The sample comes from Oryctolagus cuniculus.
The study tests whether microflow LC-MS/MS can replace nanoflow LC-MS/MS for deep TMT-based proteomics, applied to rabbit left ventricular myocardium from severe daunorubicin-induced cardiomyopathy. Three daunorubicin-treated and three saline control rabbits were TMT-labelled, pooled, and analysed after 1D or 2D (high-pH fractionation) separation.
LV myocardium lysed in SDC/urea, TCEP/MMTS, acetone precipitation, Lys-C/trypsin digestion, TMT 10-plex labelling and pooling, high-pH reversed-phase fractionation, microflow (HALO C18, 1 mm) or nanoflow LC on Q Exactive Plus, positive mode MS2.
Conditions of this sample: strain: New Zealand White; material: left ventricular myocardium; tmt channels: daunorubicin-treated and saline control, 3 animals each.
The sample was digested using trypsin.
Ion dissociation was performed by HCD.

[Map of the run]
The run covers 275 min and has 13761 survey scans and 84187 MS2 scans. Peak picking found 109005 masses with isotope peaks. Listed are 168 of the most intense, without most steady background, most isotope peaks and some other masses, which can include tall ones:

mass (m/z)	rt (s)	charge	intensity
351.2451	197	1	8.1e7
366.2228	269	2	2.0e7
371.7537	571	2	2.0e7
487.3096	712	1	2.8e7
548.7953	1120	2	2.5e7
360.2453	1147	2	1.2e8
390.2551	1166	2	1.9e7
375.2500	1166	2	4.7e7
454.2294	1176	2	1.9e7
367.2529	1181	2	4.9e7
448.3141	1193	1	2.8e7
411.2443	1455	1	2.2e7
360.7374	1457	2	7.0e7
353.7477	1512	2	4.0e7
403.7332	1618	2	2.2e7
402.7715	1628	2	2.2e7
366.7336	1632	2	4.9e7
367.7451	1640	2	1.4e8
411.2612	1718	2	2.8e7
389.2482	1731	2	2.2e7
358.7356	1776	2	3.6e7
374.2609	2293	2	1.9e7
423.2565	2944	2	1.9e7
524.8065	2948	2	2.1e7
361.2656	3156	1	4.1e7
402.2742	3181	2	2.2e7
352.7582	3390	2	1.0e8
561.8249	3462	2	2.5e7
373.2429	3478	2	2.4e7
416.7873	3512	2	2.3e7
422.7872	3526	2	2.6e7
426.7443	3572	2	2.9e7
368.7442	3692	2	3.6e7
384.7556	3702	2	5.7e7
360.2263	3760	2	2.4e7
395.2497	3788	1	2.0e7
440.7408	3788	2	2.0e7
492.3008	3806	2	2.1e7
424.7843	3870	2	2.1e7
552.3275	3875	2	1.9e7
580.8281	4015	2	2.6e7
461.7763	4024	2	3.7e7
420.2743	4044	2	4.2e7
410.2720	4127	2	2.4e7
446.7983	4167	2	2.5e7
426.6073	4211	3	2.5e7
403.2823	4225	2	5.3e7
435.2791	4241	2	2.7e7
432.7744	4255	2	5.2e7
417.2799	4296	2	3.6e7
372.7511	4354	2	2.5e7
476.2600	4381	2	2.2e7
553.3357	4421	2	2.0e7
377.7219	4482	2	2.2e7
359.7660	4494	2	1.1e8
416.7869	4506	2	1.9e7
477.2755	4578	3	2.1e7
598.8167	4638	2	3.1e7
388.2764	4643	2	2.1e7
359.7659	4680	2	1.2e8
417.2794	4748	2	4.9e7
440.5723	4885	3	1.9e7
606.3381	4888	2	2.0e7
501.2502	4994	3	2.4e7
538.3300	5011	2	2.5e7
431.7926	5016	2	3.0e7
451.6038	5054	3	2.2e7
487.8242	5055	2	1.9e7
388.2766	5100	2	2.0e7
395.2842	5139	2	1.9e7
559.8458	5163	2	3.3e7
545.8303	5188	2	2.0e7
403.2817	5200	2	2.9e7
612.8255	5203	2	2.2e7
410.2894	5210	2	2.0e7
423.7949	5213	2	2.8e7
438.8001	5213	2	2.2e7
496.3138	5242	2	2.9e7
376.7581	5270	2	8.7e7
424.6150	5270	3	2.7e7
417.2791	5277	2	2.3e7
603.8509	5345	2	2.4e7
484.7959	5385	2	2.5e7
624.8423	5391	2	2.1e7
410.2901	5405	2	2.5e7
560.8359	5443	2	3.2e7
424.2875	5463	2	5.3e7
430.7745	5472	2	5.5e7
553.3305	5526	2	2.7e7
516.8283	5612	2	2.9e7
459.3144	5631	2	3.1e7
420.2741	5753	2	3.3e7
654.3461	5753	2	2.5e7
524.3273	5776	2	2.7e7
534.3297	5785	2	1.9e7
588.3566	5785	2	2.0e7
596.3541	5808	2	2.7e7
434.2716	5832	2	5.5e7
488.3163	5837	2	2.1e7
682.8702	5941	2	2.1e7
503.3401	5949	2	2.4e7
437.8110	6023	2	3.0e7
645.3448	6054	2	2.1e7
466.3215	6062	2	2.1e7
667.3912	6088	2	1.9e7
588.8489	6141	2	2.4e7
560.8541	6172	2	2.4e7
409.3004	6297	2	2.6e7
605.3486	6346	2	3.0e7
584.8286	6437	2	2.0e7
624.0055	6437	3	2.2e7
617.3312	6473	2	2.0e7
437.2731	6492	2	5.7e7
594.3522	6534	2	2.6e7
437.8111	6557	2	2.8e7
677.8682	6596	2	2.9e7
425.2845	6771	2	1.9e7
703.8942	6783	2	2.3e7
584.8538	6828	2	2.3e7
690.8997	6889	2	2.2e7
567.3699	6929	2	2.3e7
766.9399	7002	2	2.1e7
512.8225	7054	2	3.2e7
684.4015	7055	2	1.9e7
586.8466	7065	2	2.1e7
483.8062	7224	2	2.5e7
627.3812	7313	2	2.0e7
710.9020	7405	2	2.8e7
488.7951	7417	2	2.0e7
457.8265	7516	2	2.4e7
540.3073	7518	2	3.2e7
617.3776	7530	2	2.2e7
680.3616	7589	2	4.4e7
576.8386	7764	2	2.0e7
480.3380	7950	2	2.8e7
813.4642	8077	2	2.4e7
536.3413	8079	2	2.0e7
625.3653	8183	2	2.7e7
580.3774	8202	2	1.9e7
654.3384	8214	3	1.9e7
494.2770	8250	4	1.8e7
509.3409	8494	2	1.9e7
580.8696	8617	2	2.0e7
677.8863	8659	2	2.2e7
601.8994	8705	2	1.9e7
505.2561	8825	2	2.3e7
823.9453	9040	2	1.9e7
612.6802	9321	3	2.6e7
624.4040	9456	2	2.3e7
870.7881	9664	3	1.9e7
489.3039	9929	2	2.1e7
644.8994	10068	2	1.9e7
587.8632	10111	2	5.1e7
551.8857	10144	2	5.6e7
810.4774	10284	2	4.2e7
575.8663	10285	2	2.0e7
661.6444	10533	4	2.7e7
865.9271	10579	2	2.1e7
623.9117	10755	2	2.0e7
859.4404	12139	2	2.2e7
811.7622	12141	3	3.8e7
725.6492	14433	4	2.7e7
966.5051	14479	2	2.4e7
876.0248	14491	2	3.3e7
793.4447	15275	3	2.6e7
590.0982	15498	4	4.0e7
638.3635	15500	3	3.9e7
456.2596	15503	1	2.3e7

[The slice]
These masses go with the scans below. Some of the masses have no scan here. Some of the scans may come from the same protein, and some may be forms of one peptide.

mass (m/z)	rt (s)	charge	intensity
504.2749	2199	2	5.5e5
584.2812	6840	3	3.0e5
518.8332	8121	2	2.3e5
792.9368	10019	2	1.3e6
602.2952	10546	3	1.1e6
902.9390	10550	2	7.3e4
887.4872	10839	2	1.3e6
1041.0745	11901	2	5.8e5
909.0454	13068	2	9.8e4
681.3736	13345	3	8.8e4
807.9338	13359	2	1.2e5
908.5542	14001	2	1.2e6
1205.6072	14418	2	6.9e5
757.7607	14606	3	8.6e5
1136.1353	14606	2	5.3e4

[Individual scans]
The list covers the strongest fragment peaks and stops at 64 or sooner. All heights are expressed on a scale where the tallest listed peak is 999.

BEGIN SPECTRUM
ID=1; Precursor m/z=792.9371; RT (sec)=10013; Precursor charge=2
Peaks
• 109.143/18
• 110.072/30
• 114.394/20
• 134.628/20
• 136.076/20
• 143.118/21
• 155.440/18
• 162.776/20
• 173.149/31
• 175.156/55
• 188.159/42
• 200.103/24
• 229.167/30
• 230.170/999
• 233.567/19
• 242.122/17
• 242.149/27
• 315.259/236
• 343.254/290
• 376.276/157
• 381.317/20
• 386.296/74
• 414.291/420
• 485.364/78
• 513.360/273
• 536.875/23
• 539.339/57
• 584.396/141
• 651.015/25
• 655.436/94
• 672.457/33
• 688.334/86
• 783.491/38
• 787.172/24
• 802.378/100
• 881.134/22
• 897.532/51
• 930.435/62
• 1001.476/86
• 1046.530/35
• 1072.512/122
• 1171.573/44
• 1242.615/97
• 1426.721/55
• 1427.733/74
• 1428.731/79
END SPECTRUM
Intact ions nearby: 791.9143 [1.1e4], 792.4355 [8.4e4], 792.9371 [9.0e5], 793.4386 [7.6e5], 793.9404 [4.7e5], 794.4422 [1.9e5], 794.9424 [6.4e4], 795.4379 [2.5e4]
Peak assignments: y_1+ = 376.276, y_2+ = 539.339, y_3+ = 688.334, y_4+ = 802.378, y_5+ = 930.435, y_6+ = 1001.476, y_7+ = 1072.512, y_8+ = 1171.573, y_9+ = 1242.615, b_1+ = 343.254, b_2+ = 414.291, b_3+ = 513.360, b_4+ = 584.396, b_5+ = 655.436, b_6+ = 783.491, b_7+ = 897.532, b_8+ = 1046.530, a_1+ = 315.259, a_2+ = 386.296, a_3+ = 485.364, int(AQ) = 200.103, int(AVA) = 242.149, Y immonium = 136.076, tag ion = 230.170
Potential peptides: {"[+229.1629]-IAVAAQNC[+45.9877]YK[+229.1629]": 0.99}

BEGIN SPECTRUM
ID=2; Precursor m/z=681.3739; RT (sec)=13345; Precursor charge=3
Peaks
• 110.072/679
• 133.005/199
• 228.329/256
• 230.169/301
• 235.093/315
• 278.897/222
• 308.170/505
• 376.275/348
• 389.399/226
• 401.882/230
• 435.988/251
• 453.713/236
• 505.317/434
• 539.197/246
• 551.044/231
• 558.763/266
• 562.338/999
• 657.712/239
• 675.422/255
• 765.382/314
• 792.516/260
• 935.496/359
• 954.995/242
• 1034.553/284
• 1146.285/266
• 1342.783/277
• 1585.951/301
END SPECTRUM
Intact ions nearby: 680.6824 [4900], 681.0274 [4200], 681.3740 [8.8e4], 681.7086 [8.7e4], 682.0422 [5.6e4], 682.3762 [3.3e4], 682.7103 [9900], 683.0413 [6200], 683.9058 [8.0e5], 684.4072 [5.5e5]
Peak assignments: y_1+ = 376.275, y_2+ = 505.317, y_3+ = 562.338, y_4+ = 675.422, b_3+ = 308.170, b_8+ = 765.382, b_10+ = 935.496, b_11+ = 1034.553, H immonium = 110.072, tag ion = 230.169
Potential peptides: {"VAHALSEGLGVIAC[+45.9877]IGEK[+229.1629]": 0.90}

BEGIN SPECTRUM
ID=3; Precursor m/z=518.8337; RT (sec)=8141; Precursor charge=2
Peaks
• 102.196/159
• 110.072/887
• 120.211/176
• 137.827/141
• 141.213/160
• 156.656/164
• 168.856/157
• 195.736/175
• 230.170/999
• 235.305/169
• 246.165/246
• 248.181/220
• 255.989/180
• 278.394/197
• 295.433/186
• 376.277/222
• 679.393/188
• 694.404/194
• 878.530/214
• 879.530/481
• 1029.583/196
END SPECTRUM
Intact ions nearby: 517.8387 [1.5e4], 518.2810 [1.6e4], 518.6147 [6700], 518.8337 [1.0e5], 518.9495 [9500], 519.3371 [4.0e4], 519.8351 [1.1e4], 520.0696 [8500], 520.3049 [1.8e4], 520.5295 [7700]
Peak assignments: -
Potential peptides: no confident match

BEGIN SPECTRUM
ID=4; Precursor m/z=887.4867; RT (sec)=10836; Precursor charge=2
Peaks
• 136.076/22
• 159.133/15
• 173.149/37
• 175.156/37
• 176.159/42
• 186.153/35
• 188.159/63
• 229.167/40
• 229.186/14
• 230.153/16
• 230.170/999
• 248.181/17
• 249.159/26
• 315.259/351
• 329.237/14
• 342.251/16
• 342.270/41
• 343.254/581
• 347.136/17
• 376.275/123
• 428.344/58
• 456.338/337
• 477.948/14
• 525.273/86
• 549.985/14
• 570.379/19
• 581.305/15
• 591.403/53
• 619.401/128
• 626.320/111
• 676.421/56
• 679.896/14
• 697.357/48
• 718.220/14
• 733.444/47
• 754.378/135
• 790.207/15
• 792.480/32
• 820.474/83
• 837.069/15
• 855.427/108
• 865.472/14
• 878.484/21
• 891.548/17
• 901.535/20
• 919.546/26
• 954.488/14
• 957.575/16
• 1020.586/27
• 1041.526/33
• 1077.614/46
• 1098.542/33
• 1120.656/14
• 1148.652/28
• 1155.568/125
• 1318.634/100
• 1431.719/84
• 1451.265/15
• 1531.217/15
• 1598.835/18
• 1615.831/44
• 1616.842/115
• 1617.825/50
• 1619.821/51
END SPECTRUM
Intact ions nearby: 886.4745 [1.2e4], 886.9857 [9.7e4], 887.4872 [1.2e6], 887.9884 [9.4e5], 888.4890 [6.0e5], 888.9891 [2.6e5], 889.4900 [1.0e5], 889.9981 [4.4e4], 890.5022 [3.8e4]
Peak assignments: y_1+ = 376.275, y_2+ = 525.273, y_3+ = 626.320, y_4+ = 697.357, y_5+ = 754.378, y_6+ = 855.427, y_7+ = 954.488, y_8+ = 1041.526, y_9+ = 1098.542, y_10+ = 1155.568, y_11+ = 1318.634, y_12+ = 1431.719, b_1+ = 343.254, b_2+ = 456.338, b_3+ = 619.401, b_4+ = 676.421, b_5+ = 733.444, b_6+ = 820.474, b_7+ = 919.546, b_8+ = 1020.586, b_9+ = 1077.614, b_10+ = 1148.652, b_7-H2O+ = 901.535, a_1+ = 315.259, a_2+ = 428.344, a_3+ = 591.403, a_6+ = 792.480, a_7+ = 891.548, a_10+ = 1120.656, p-H2O++ = 878.484, Y immonium = 136.076, tag ion = 230.170
Potential peptides: {"[+229.1629]-IIYGGSVTGATC[+45.9877]K[+229.1629]": 0.99}

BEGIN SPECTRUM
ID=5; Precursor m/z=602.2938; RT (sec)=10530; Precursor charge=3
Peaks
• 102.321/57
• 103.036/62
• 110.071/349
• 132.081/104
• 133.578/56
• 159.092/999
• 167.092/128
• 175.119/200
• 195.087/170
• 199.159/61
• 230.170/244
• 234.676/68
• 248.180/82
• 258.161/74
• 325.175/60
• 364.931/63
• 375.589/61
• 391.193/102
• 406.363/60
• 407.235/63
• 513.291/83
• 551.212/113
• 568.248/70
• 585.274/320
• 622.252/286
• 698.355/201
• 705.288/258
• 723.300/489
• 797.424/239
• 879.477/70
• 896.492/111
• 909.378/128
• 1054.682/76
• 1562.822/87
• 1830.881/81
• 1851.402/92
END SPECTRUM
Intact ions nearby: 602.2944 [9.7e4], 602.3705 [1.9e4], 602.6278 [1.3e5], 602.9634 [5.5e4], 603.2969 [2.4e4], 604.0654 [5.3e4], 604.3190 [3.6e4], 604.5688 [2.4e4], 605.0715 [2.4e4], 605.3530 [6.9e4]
Peak assignments: y_1+ = 175.119, y_3+ = 391.193, y_5+ = 585.274, y_6+ = 698.355, y_7+ = 797.424, y_8+ = 896.492, b_3+ = 551.212, b_4+ = 622.252, b_5+ = 723.300, b_6+ = 909.378, y_5-NH3+ = 568.248, b_5-H2O+ = 705.288, int(GH-CO) = 167.092, int(GH) = 195.087, H immonium = 110.071, W immonium = 159.092, tag ion = 230.170
Potential peptides: {"[+229.1629]-DC[+45.9877]GATWVVLGHSER": 0.99}

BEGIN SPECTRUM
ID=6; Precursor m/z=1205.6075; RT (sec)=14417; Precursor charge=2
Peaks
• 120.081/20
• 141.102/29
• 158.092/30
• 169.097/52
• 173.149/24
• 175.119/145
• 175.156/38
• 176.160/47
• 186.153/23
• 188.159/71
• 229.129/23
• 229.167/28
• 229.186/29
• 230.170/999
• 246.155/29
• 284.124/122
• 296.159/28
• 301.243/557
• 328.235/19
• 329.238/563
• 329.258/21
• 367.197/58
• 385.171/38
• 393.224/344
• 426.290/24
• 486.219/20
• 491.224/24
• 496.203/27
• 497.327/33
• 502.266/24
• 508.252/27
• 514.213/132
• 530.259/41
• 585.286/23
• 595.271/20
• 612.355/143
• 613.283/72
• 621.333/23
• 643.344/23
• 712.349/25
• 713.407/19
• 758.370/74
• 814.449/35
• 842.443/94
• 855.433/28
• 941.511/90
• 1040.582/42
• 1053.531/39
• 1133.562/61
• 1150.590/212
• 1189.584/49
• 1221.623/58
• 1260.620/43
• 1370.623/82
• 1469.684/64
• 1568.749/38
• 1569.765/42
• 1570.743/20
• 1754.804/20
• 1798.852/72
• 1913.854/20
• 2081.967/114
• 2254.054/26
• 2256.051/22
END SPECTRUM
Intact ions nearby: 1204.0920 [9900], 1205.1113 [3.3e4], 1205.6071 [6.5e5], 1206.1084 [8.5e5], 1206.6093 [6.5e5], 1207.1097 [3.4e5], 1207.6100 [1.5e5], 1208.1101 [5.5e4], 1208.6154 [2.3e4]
Peak assignments: y_1+ = 175.119, y_2+ = 246.155, y_3+ = 393.224, y_4+ = 508.252, y_5+ = 621.333, y_7+ = 855.433, y_9+ = 1053.531, y_10+ = 1150.590, y_11+ = 1221.623, y_12+ = 1370.623, y_13+ = 1469.684, y_14+ = 1568.749, y_16+ = 1798.852, y_17+ = 1913.854, y_19+ = 2081.967, b_1+ = 329.238, b_2+ = 426.290, b_3+ = 497.327, b_4+ = 612.355, b_5+ = 713.407, b_6+ = 842.443, b_7+ = 941.511, b_8+ = 1040.582, b_9+ = 1189.584, b_10+ = 1260.620, y_1-NH3+ = 158.092, y_2-NH3+ = 229.129, y_4-NH3+ = 491.224, y_10-NH3+ = 1133.562, a_1+ = 301.243, a_6+ = 814.449, int(PA-CO) = 141.102, int(PA) = 169.097, int(PAD) = 284.124, int(PPT) = 296.159, int(APPT) = 367.197, int(PADT) = 385.171, int(PADTE) = 514.213, int(PPTAY) = 530.259, int(PADTEV) = 613.283, int(PPTAYI) = 643.344, F immonium = 120.081, tag ion = 230.170, y_14+ isotope = 1569.765
Potential peptides: {"[+229.1629]-VPADTEVVC[+45.9877]APPTAYIDFAR": 0.99}

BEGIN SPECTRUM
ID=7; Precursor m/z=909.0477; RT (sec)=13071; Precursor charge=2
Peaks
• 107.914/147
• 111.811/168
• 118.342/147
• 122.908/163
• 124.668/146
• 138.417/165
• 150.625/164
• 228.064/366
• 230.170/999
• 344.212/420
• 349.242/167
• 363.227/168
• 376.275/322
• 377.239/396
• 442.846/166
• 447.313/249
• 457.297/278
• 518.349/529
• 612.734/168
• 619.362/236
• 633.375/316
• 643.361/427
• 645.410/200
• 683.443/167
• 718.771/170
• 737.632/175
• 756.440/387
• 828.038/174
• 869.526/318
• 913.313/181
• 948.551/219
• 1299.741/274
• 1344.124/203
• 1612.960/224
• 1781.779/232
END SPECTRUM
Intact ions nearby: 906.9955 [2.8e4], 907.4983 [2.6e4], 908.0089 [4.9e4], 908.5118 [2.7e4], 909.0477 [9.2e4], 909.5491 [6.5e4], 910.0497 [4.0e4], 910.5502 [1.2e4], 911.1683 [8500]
Peak assignments: y_1+ = 376.275, y_2+ = 447.313, y_3+ = 518.349, y_4+ = 633.375, y_7+ = 948.551, b_1+ = 344.212, b_2+ = 457.297, b_4+ = 643.361, b_5+ = 756.440, b_6+ = 869.526, b_10+ = 1299.741, tag ion = 230.170
Potential peptides: {"[+229.1629]-NLGELITTLN[+0.9840]AAK[+229.1629]": 0.99}

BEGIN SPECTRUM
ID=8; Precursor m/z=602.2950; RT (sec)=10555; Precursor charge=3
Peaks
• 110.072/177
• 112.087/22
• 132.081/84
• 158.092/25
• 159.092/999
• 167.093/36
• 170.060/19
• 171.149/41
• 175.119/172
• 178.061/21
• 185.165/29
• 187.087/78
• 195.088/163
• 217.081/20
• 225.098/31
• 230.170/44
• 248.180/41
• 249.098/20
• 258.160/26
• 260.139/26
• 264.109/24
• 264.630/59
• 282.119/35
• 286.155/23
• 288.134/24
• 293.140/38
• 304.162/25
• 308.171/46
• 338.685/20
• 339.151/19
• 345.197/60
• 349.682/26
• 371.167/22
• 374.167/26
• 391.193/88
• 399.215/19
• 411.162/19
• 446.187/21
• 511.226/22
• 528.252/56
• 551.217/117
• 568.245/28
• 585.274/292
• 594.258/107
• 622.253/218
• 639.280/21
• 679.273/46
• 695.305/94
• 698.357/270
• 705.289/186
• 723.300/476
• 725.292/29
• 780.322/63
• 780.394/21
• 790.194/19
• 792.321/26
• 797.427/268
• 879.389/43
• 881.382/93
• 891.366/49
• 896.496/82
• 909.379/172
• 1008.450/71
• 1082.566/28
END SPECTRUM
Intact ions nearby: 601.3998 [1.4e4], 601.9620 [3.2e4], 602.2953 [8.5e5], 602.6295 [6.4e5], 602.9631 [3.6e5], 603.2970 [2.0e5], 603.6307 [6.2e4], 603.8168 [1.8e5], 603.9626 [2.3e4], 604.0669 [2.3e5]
Same precursor as scan 5 and at about the same time. Shared peaks include scan 5's b_5+, b_6+, y_1+, y_3+, y_5+, y_6+, y_7+ and y_8+.
Peak assignments: y_1+ = 175.119, y_2+ = 304.162, y_3+ = 391.193, y_4+ = 528.252, y_4++ = 264.630, y_5+ = 585.274, y_5++ = 293.140, y_6+ = 698.357, y_6++ = 349.682, y_7+ = 797.427, y_7++ = 399.215, y_8+ = 896.496, y_9+ = 1082.566, b_1+ = 345.197, b_3+ = 551.217, b_4+ = 622.253, b_5+ = 723.300, b_6+ = 909.379, b_7+ = 1008.450, y_1-NH3+ = 158.092, y_3-NH3+ = 374.167, y_4-NH3+ = 511.226, y_5-NH3+ = 568.245, y_7-NH3+ = 780.394, b_5-H2O+ = 705.289, b_6-H2O+ = 891.366, a_4+ = 594.258, a_5+ = 695.305, a_6+ = 881.382, int(GH-CO) = 167.093, int(GH) = 195.088, int(SE) = 217.081, int(HS) = 225.098, int(WV-CO) = 258.160, int(TW-CO) = 260.139, int(GHS-H2O) = 264.109, int(GHS) = 282.119, int(WV) = 286.155, int(TW) = 288.134, int(LGH) = 308.171, int(GHSE) = 411.162, H immonium = 110.072, R-NH3 immonium = 112.087, W immonium = 159.092, tag ion = 230.170
Potential peptides: {"[+229.1629]-DC[+45.9877]GATWVVLGHSER": 0.99}

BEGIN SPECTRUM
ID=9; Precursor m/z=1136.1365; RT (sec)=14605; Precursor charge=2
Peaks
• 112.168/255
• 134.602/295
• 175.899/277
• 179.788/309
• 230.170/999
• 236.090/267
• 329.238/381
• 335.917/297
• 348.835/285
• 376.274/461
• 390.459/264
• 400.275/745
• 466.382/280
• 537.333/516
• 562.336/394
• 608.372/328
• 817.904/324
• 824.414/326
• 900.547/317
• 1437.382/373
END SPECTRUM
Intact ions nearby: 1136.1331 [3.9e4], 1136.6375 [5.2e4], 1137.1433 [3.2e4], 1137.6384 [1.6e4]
Against scan 2, the neutral mass is about 229.16 Da heavier. Recurring here: that scan's y_1+ and y_3+. Shifted by that mass: scan 2's b_3+ to 537.333.
Peak assignments: y_1+ = 376.274, y_3+ = 562.336, y_5+ = 824.414, b_1+ = 329.238, b_2+ = 400.275, b_3+ = 537.333, b_4+ = 608.372, tag ion = 230.170
Potential peptides: {"[+229.1629]-VAHALSEGLGVIAC[+45.9877]IGEK[+229.1629]": 0.90}

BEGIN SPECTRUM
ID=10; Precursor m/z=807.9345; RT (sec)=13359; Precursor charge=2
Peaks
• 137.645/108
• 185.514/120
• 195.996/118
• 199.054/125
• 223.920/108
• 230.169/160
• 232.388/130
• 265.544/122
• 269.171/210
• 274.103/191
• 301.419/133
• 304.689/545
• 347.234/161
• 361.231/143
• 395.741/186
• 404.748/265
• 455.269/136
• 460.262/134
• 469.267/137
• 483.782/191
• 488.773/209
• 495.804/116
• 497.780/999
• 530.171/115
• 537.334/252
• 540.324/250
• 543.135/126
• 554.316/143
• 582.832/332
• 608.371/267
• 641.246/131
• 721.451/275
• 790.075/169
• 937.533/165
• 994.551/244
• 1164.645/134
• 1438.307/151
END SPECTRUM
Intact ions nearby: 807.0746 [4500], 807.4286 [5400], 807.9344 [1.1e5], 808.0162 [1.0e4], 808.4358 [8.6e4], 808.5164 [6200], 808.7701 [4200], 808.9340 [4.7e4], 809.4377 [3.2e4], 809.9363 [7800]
Peak assignments: b_3+ = 537.334, b_4+ = 608.371, b_5+ = 721.451, b_7+ = 937.533, b_7++ = 469.267, b_8+ = 994.551, b_8++ = 497.780, b_9++ = 554.316, b_10+ = 1164.645, b_10++ = 582.832, b_7-H2O++ = 460.262, b_8-H2O++ = 488.773, int(SEG) = 274.103, tag ion = 230.169
Potential peptides: {"[+229.1629]-VAHALSEGLGVIAC[+45.9877]": 0.99}

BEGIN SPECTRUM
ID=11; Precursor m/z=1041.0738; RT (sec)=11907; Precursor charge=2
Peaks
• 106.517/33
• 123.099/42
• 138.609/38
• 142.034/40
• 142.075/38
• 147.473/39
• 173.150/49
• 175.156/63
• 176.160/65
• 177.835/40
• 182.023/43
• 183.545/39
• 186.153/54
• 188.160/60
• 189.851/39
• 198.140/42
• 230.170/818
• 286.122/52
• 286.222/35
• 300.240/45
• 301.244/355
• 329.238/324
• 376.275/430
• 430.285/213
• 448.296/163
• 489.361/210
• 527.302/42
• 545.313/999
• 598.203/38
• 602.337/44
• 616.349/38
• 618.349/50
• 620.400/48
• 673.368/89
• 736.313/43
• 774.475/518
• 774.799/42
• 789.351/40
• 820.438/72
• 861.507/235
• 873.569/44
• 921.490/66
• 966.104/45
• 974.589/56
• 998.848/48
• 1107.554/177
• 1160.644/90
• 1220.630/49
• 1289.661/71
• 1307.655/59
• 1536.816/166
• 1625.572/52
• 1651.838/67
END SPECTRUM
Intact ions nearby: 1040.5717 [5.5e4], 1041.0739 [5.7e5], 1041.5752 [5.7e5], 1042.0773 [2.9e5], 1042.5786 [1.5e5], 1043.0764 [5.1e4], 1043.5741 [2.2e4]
Peak assignments: y_1+ = 376.275, y_2+ = 489.361, y_3+ = 620.400, y_5+ = 774.475, y_6+ = 861.507, y_7+ = 974.589, y_9+ = 1160.644, y_13+ = 1536.816, y_14+ = 1651.838, b_1+ = 329.238, b_2+ = 430.285, b_3+ = 545.313, b_4+ = 602.337, b_5+ = 673.368, b_6+ = 820.438, b_7+ = 921.490, b_9+ = 1107.554, b_10+ = 1220.630, b_11+ = 1307.655, b_3-H2O+ = 527.302, b_11-H2O+ = 1289.661, a_1+ = 301.244, int(PGM) = 286.122, tag ion = 230.170
Potential peptides: {"[+229.1629]-VTN[+0.9840]GAFTGEISPGMIK[+229.1629]": 0.99}

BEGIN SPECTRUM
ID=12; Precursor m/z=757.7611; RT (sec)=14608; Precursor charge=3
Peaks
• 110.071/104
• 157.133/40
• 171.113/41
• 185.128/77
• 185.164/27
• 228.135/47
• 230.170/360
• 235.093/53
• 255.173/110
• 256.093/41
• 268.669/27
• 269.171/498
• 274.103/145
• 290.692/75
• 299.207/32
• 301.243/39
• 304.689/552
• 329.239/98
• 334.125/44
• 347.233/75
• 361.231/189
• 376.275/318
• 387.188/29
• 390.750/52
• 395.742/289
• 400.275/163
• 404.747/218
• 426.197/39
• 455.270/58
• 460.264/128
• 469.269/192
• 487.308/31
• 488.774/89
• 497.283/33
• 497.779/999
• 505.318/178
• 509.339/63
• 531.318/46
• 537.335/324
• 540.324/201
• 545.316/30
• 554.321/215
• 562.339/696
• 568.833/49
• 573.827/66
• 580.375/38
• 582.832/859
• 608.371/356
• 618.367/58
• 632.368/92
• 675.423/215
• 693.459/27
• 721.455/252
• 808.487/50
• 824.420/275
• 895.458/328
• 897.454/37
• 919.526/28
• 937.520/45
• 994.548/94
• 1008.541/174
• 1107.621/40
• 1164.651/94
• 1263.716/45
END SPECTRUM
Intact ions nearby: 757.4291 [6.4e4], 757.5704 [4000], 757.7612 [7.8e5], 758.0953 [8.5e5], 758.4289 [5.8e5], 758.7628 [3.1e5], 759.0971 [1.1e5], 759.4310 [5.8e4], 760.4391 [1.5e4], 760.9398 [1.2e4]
The same neutral mass as scan 9, in a different charge state and at about the same time. Recurring here: that scan's b_1+, b_2+, b_3+, b_4+, y_1+, y_3+ and y_5+.
Peak assignments: y_1+ = 376.275, y_2+ = 505.318, y_3+ = 562.339, y_4+ = 675.423, y_5+ = 824.420, y_6+ = 895.458, y_7+ = 1008.541, b_1+ = 329.239, b_2+ = 400.275, b_3+ = 537.335, b_3++ = 269.171, b_4+ = 608.371, b_4++ = 304.689, b_5+ = 721.455, b_5++ = 361.231, b_6+ = 808.487, b_6++ = 404.747, b_7++ = 469.269, b_8+ = 994.548, b_8++ = 497.779, b_9++ = 554.321, b_10+ = 1164.651, b_10++ = 582.832, b_11+ = 1263.716, b_11++ = 632.368, y_2-H2O+ = 487.308, y_3-NH3+ = 545.316, b_6-H2O++ = 395.742, b_7-H2O+ = 919.526, b_7-H2O++ = 460.264, b_8-H2O++ = 488.774, b_10-H2O++ = 573.827, a_1+ = 301.243, a_3+ = 509.339, a_4+ = 580.375, a_5+ = 693.459, int(AL-CO) = 157.133, int(GL) = 171.113, int(AL) = 185.128, int(GLG) = 228.135, int(SEG-H2O) = 256.093, int(SEG) = 274.103, int(IAC[+45.9877]) = 334.125, int(LSEG) = 387.188, H immonium = 110.071, tag ion = 230.170
Potential peptides: {"[+229.1629]-VAHALSEGLGVIAC[+45.9877]IGEK[+229.1629]": 0.99}

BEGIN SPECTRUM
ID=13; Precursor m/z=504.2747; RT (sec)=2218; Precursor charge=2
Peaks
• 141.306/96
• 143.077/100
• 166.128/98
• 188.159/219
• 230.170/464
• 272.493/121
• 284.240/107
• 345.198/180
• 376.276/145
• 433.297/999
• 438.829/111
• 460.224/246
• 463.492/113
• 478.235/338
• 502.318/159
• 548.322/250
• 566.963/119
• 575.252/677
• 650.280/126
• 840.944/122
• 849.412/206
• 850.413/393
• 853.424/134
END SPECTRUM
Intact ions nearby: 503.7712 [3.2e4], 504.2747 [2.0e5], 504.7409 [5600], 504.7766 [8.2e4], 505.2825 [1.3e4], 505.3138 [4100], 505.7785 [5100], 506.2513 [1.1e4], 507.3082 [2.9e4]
Peak assignments: y_1+ = 376.276, y_2+ = 433.297, b_6+ = 575.252, tag ion = 230.170
Potential peptides: {"[+42.0106]-MGSSGLGK[+229.1629]": 0.35}

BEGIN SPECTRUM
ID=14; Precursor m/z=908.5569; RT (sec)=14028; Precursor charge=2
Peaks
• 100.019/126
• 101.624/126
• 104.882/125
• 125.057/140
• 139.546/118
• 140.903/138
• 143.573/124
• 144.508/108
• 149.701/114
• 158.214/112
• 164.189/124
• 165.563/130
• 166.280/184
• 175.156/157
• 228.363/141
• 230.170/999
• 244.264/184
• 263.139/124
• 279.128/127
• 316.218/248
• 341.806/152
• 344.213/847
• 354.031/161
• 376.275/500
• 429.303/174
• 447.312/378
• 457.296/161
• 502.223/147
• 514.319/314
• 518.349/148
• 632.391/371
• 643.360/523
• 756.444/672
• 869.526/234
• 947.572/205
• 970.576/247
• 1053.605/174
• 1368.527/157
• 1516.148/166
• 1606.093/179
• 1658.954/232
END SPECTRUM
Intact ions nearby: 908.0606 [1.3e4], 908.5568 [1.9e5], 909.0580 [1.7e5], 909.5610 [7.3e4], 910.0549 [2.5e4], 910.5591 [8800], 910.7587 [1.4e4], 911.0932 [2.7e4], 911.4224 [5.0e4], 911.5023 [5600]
Against scan 7, the neutral mass is about 0.98 Da lighter. The peaks in common include that scan's b_1+, b_2+, b_4+, b_5+, b_6+, y_1+, y_2+ and y_3+. Shifted by that mass: that scan's y_4+ to 632.391, y_7+ to 947.572.
Peak assignments: y_1+ = 376.275, y_2+ = 447.312, y_3+ = 518.349, y_4+ = 632.391, y_7+ = 947.572, b_1+ = 344.213, b_2+ = 457.296, b_3+ = 514.319, b_4+ = 643.360, b_5+ = 756.444, b_6+ = 869.526, b_7+ = 970.576, b_8-H2O+ = 1053.605, a_1+ = 316.218, a_2+ = 429.303, tag ion = 230.170
Potential peptides: {"[+229.1629]-NLGELITTLNAAK[+229.1629]": 0.99}

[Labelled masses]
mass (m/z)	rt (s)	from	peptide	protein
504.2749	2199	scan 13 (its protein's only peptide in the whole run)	[+42.0106]-MGSSGLGK[+229.1629] (only a guess)	RASGRP3, if the peptide is right (rests on one peptide)
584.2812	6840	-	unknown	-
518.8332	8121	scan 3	unknown	-
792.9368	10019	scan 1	[+229.1629]-IAVAAQNC[+45.9877]YK[+229.1629]	TPI1
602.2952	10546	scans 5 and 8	[+229.1629]-DC[+45.9877]GATWVVLGHSER	TPI1
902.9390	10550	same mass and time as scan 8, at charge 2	[+229.1629]-DC[+45.9877]GATWVVLGHSER	TPI1
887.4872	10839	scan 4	[+229.1629]-IIYGGSVTGATC[+45.9877]K[+229.1629]	TPI1
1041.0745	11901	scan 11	[+229.1629]-VTN[+0.9840]GAFTGEISPGMIK[+229.1629]	TPI1
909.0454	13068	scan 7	[+229.1629]-NLGELITTLN[+0.9840]AAK[+229.1629]	TPI1
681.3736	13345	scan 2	VAHALSEGLGVIAC[+45.9877]IGEK[+229.1629]	TPI1
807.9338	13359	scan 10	[+229.1629]-VAHALSEGLGVIAC[+45.9877]	TPI1
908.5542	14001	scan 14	[+229.1629]-NLGELITTLNAAK[+229.1629]	TPI1
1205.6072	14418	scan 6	[+229.1629]-VPADTEVVC[+45.9877]APPTAYIDFAR	TPI1
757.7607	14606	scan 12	[+229.1629]-VAHALSEGLGVIAC[+45.9877]IGEK[+229.1629]	TPI1
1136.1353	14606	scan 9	[+229.1629]-VAHALSEGLGVIAC[+45.9877]IGEK[+229.1629]	TPI1

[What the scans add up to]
- Scans 1, 2, 4, 5, 6, 7, 8, 9, 10, 11, 12 and 14: 8 peptides of Triosephosphate isomerase (TPI1, P00939). These scans cover residues 21-53, 60-99, 114-131 and 207-219 of its 249 residues.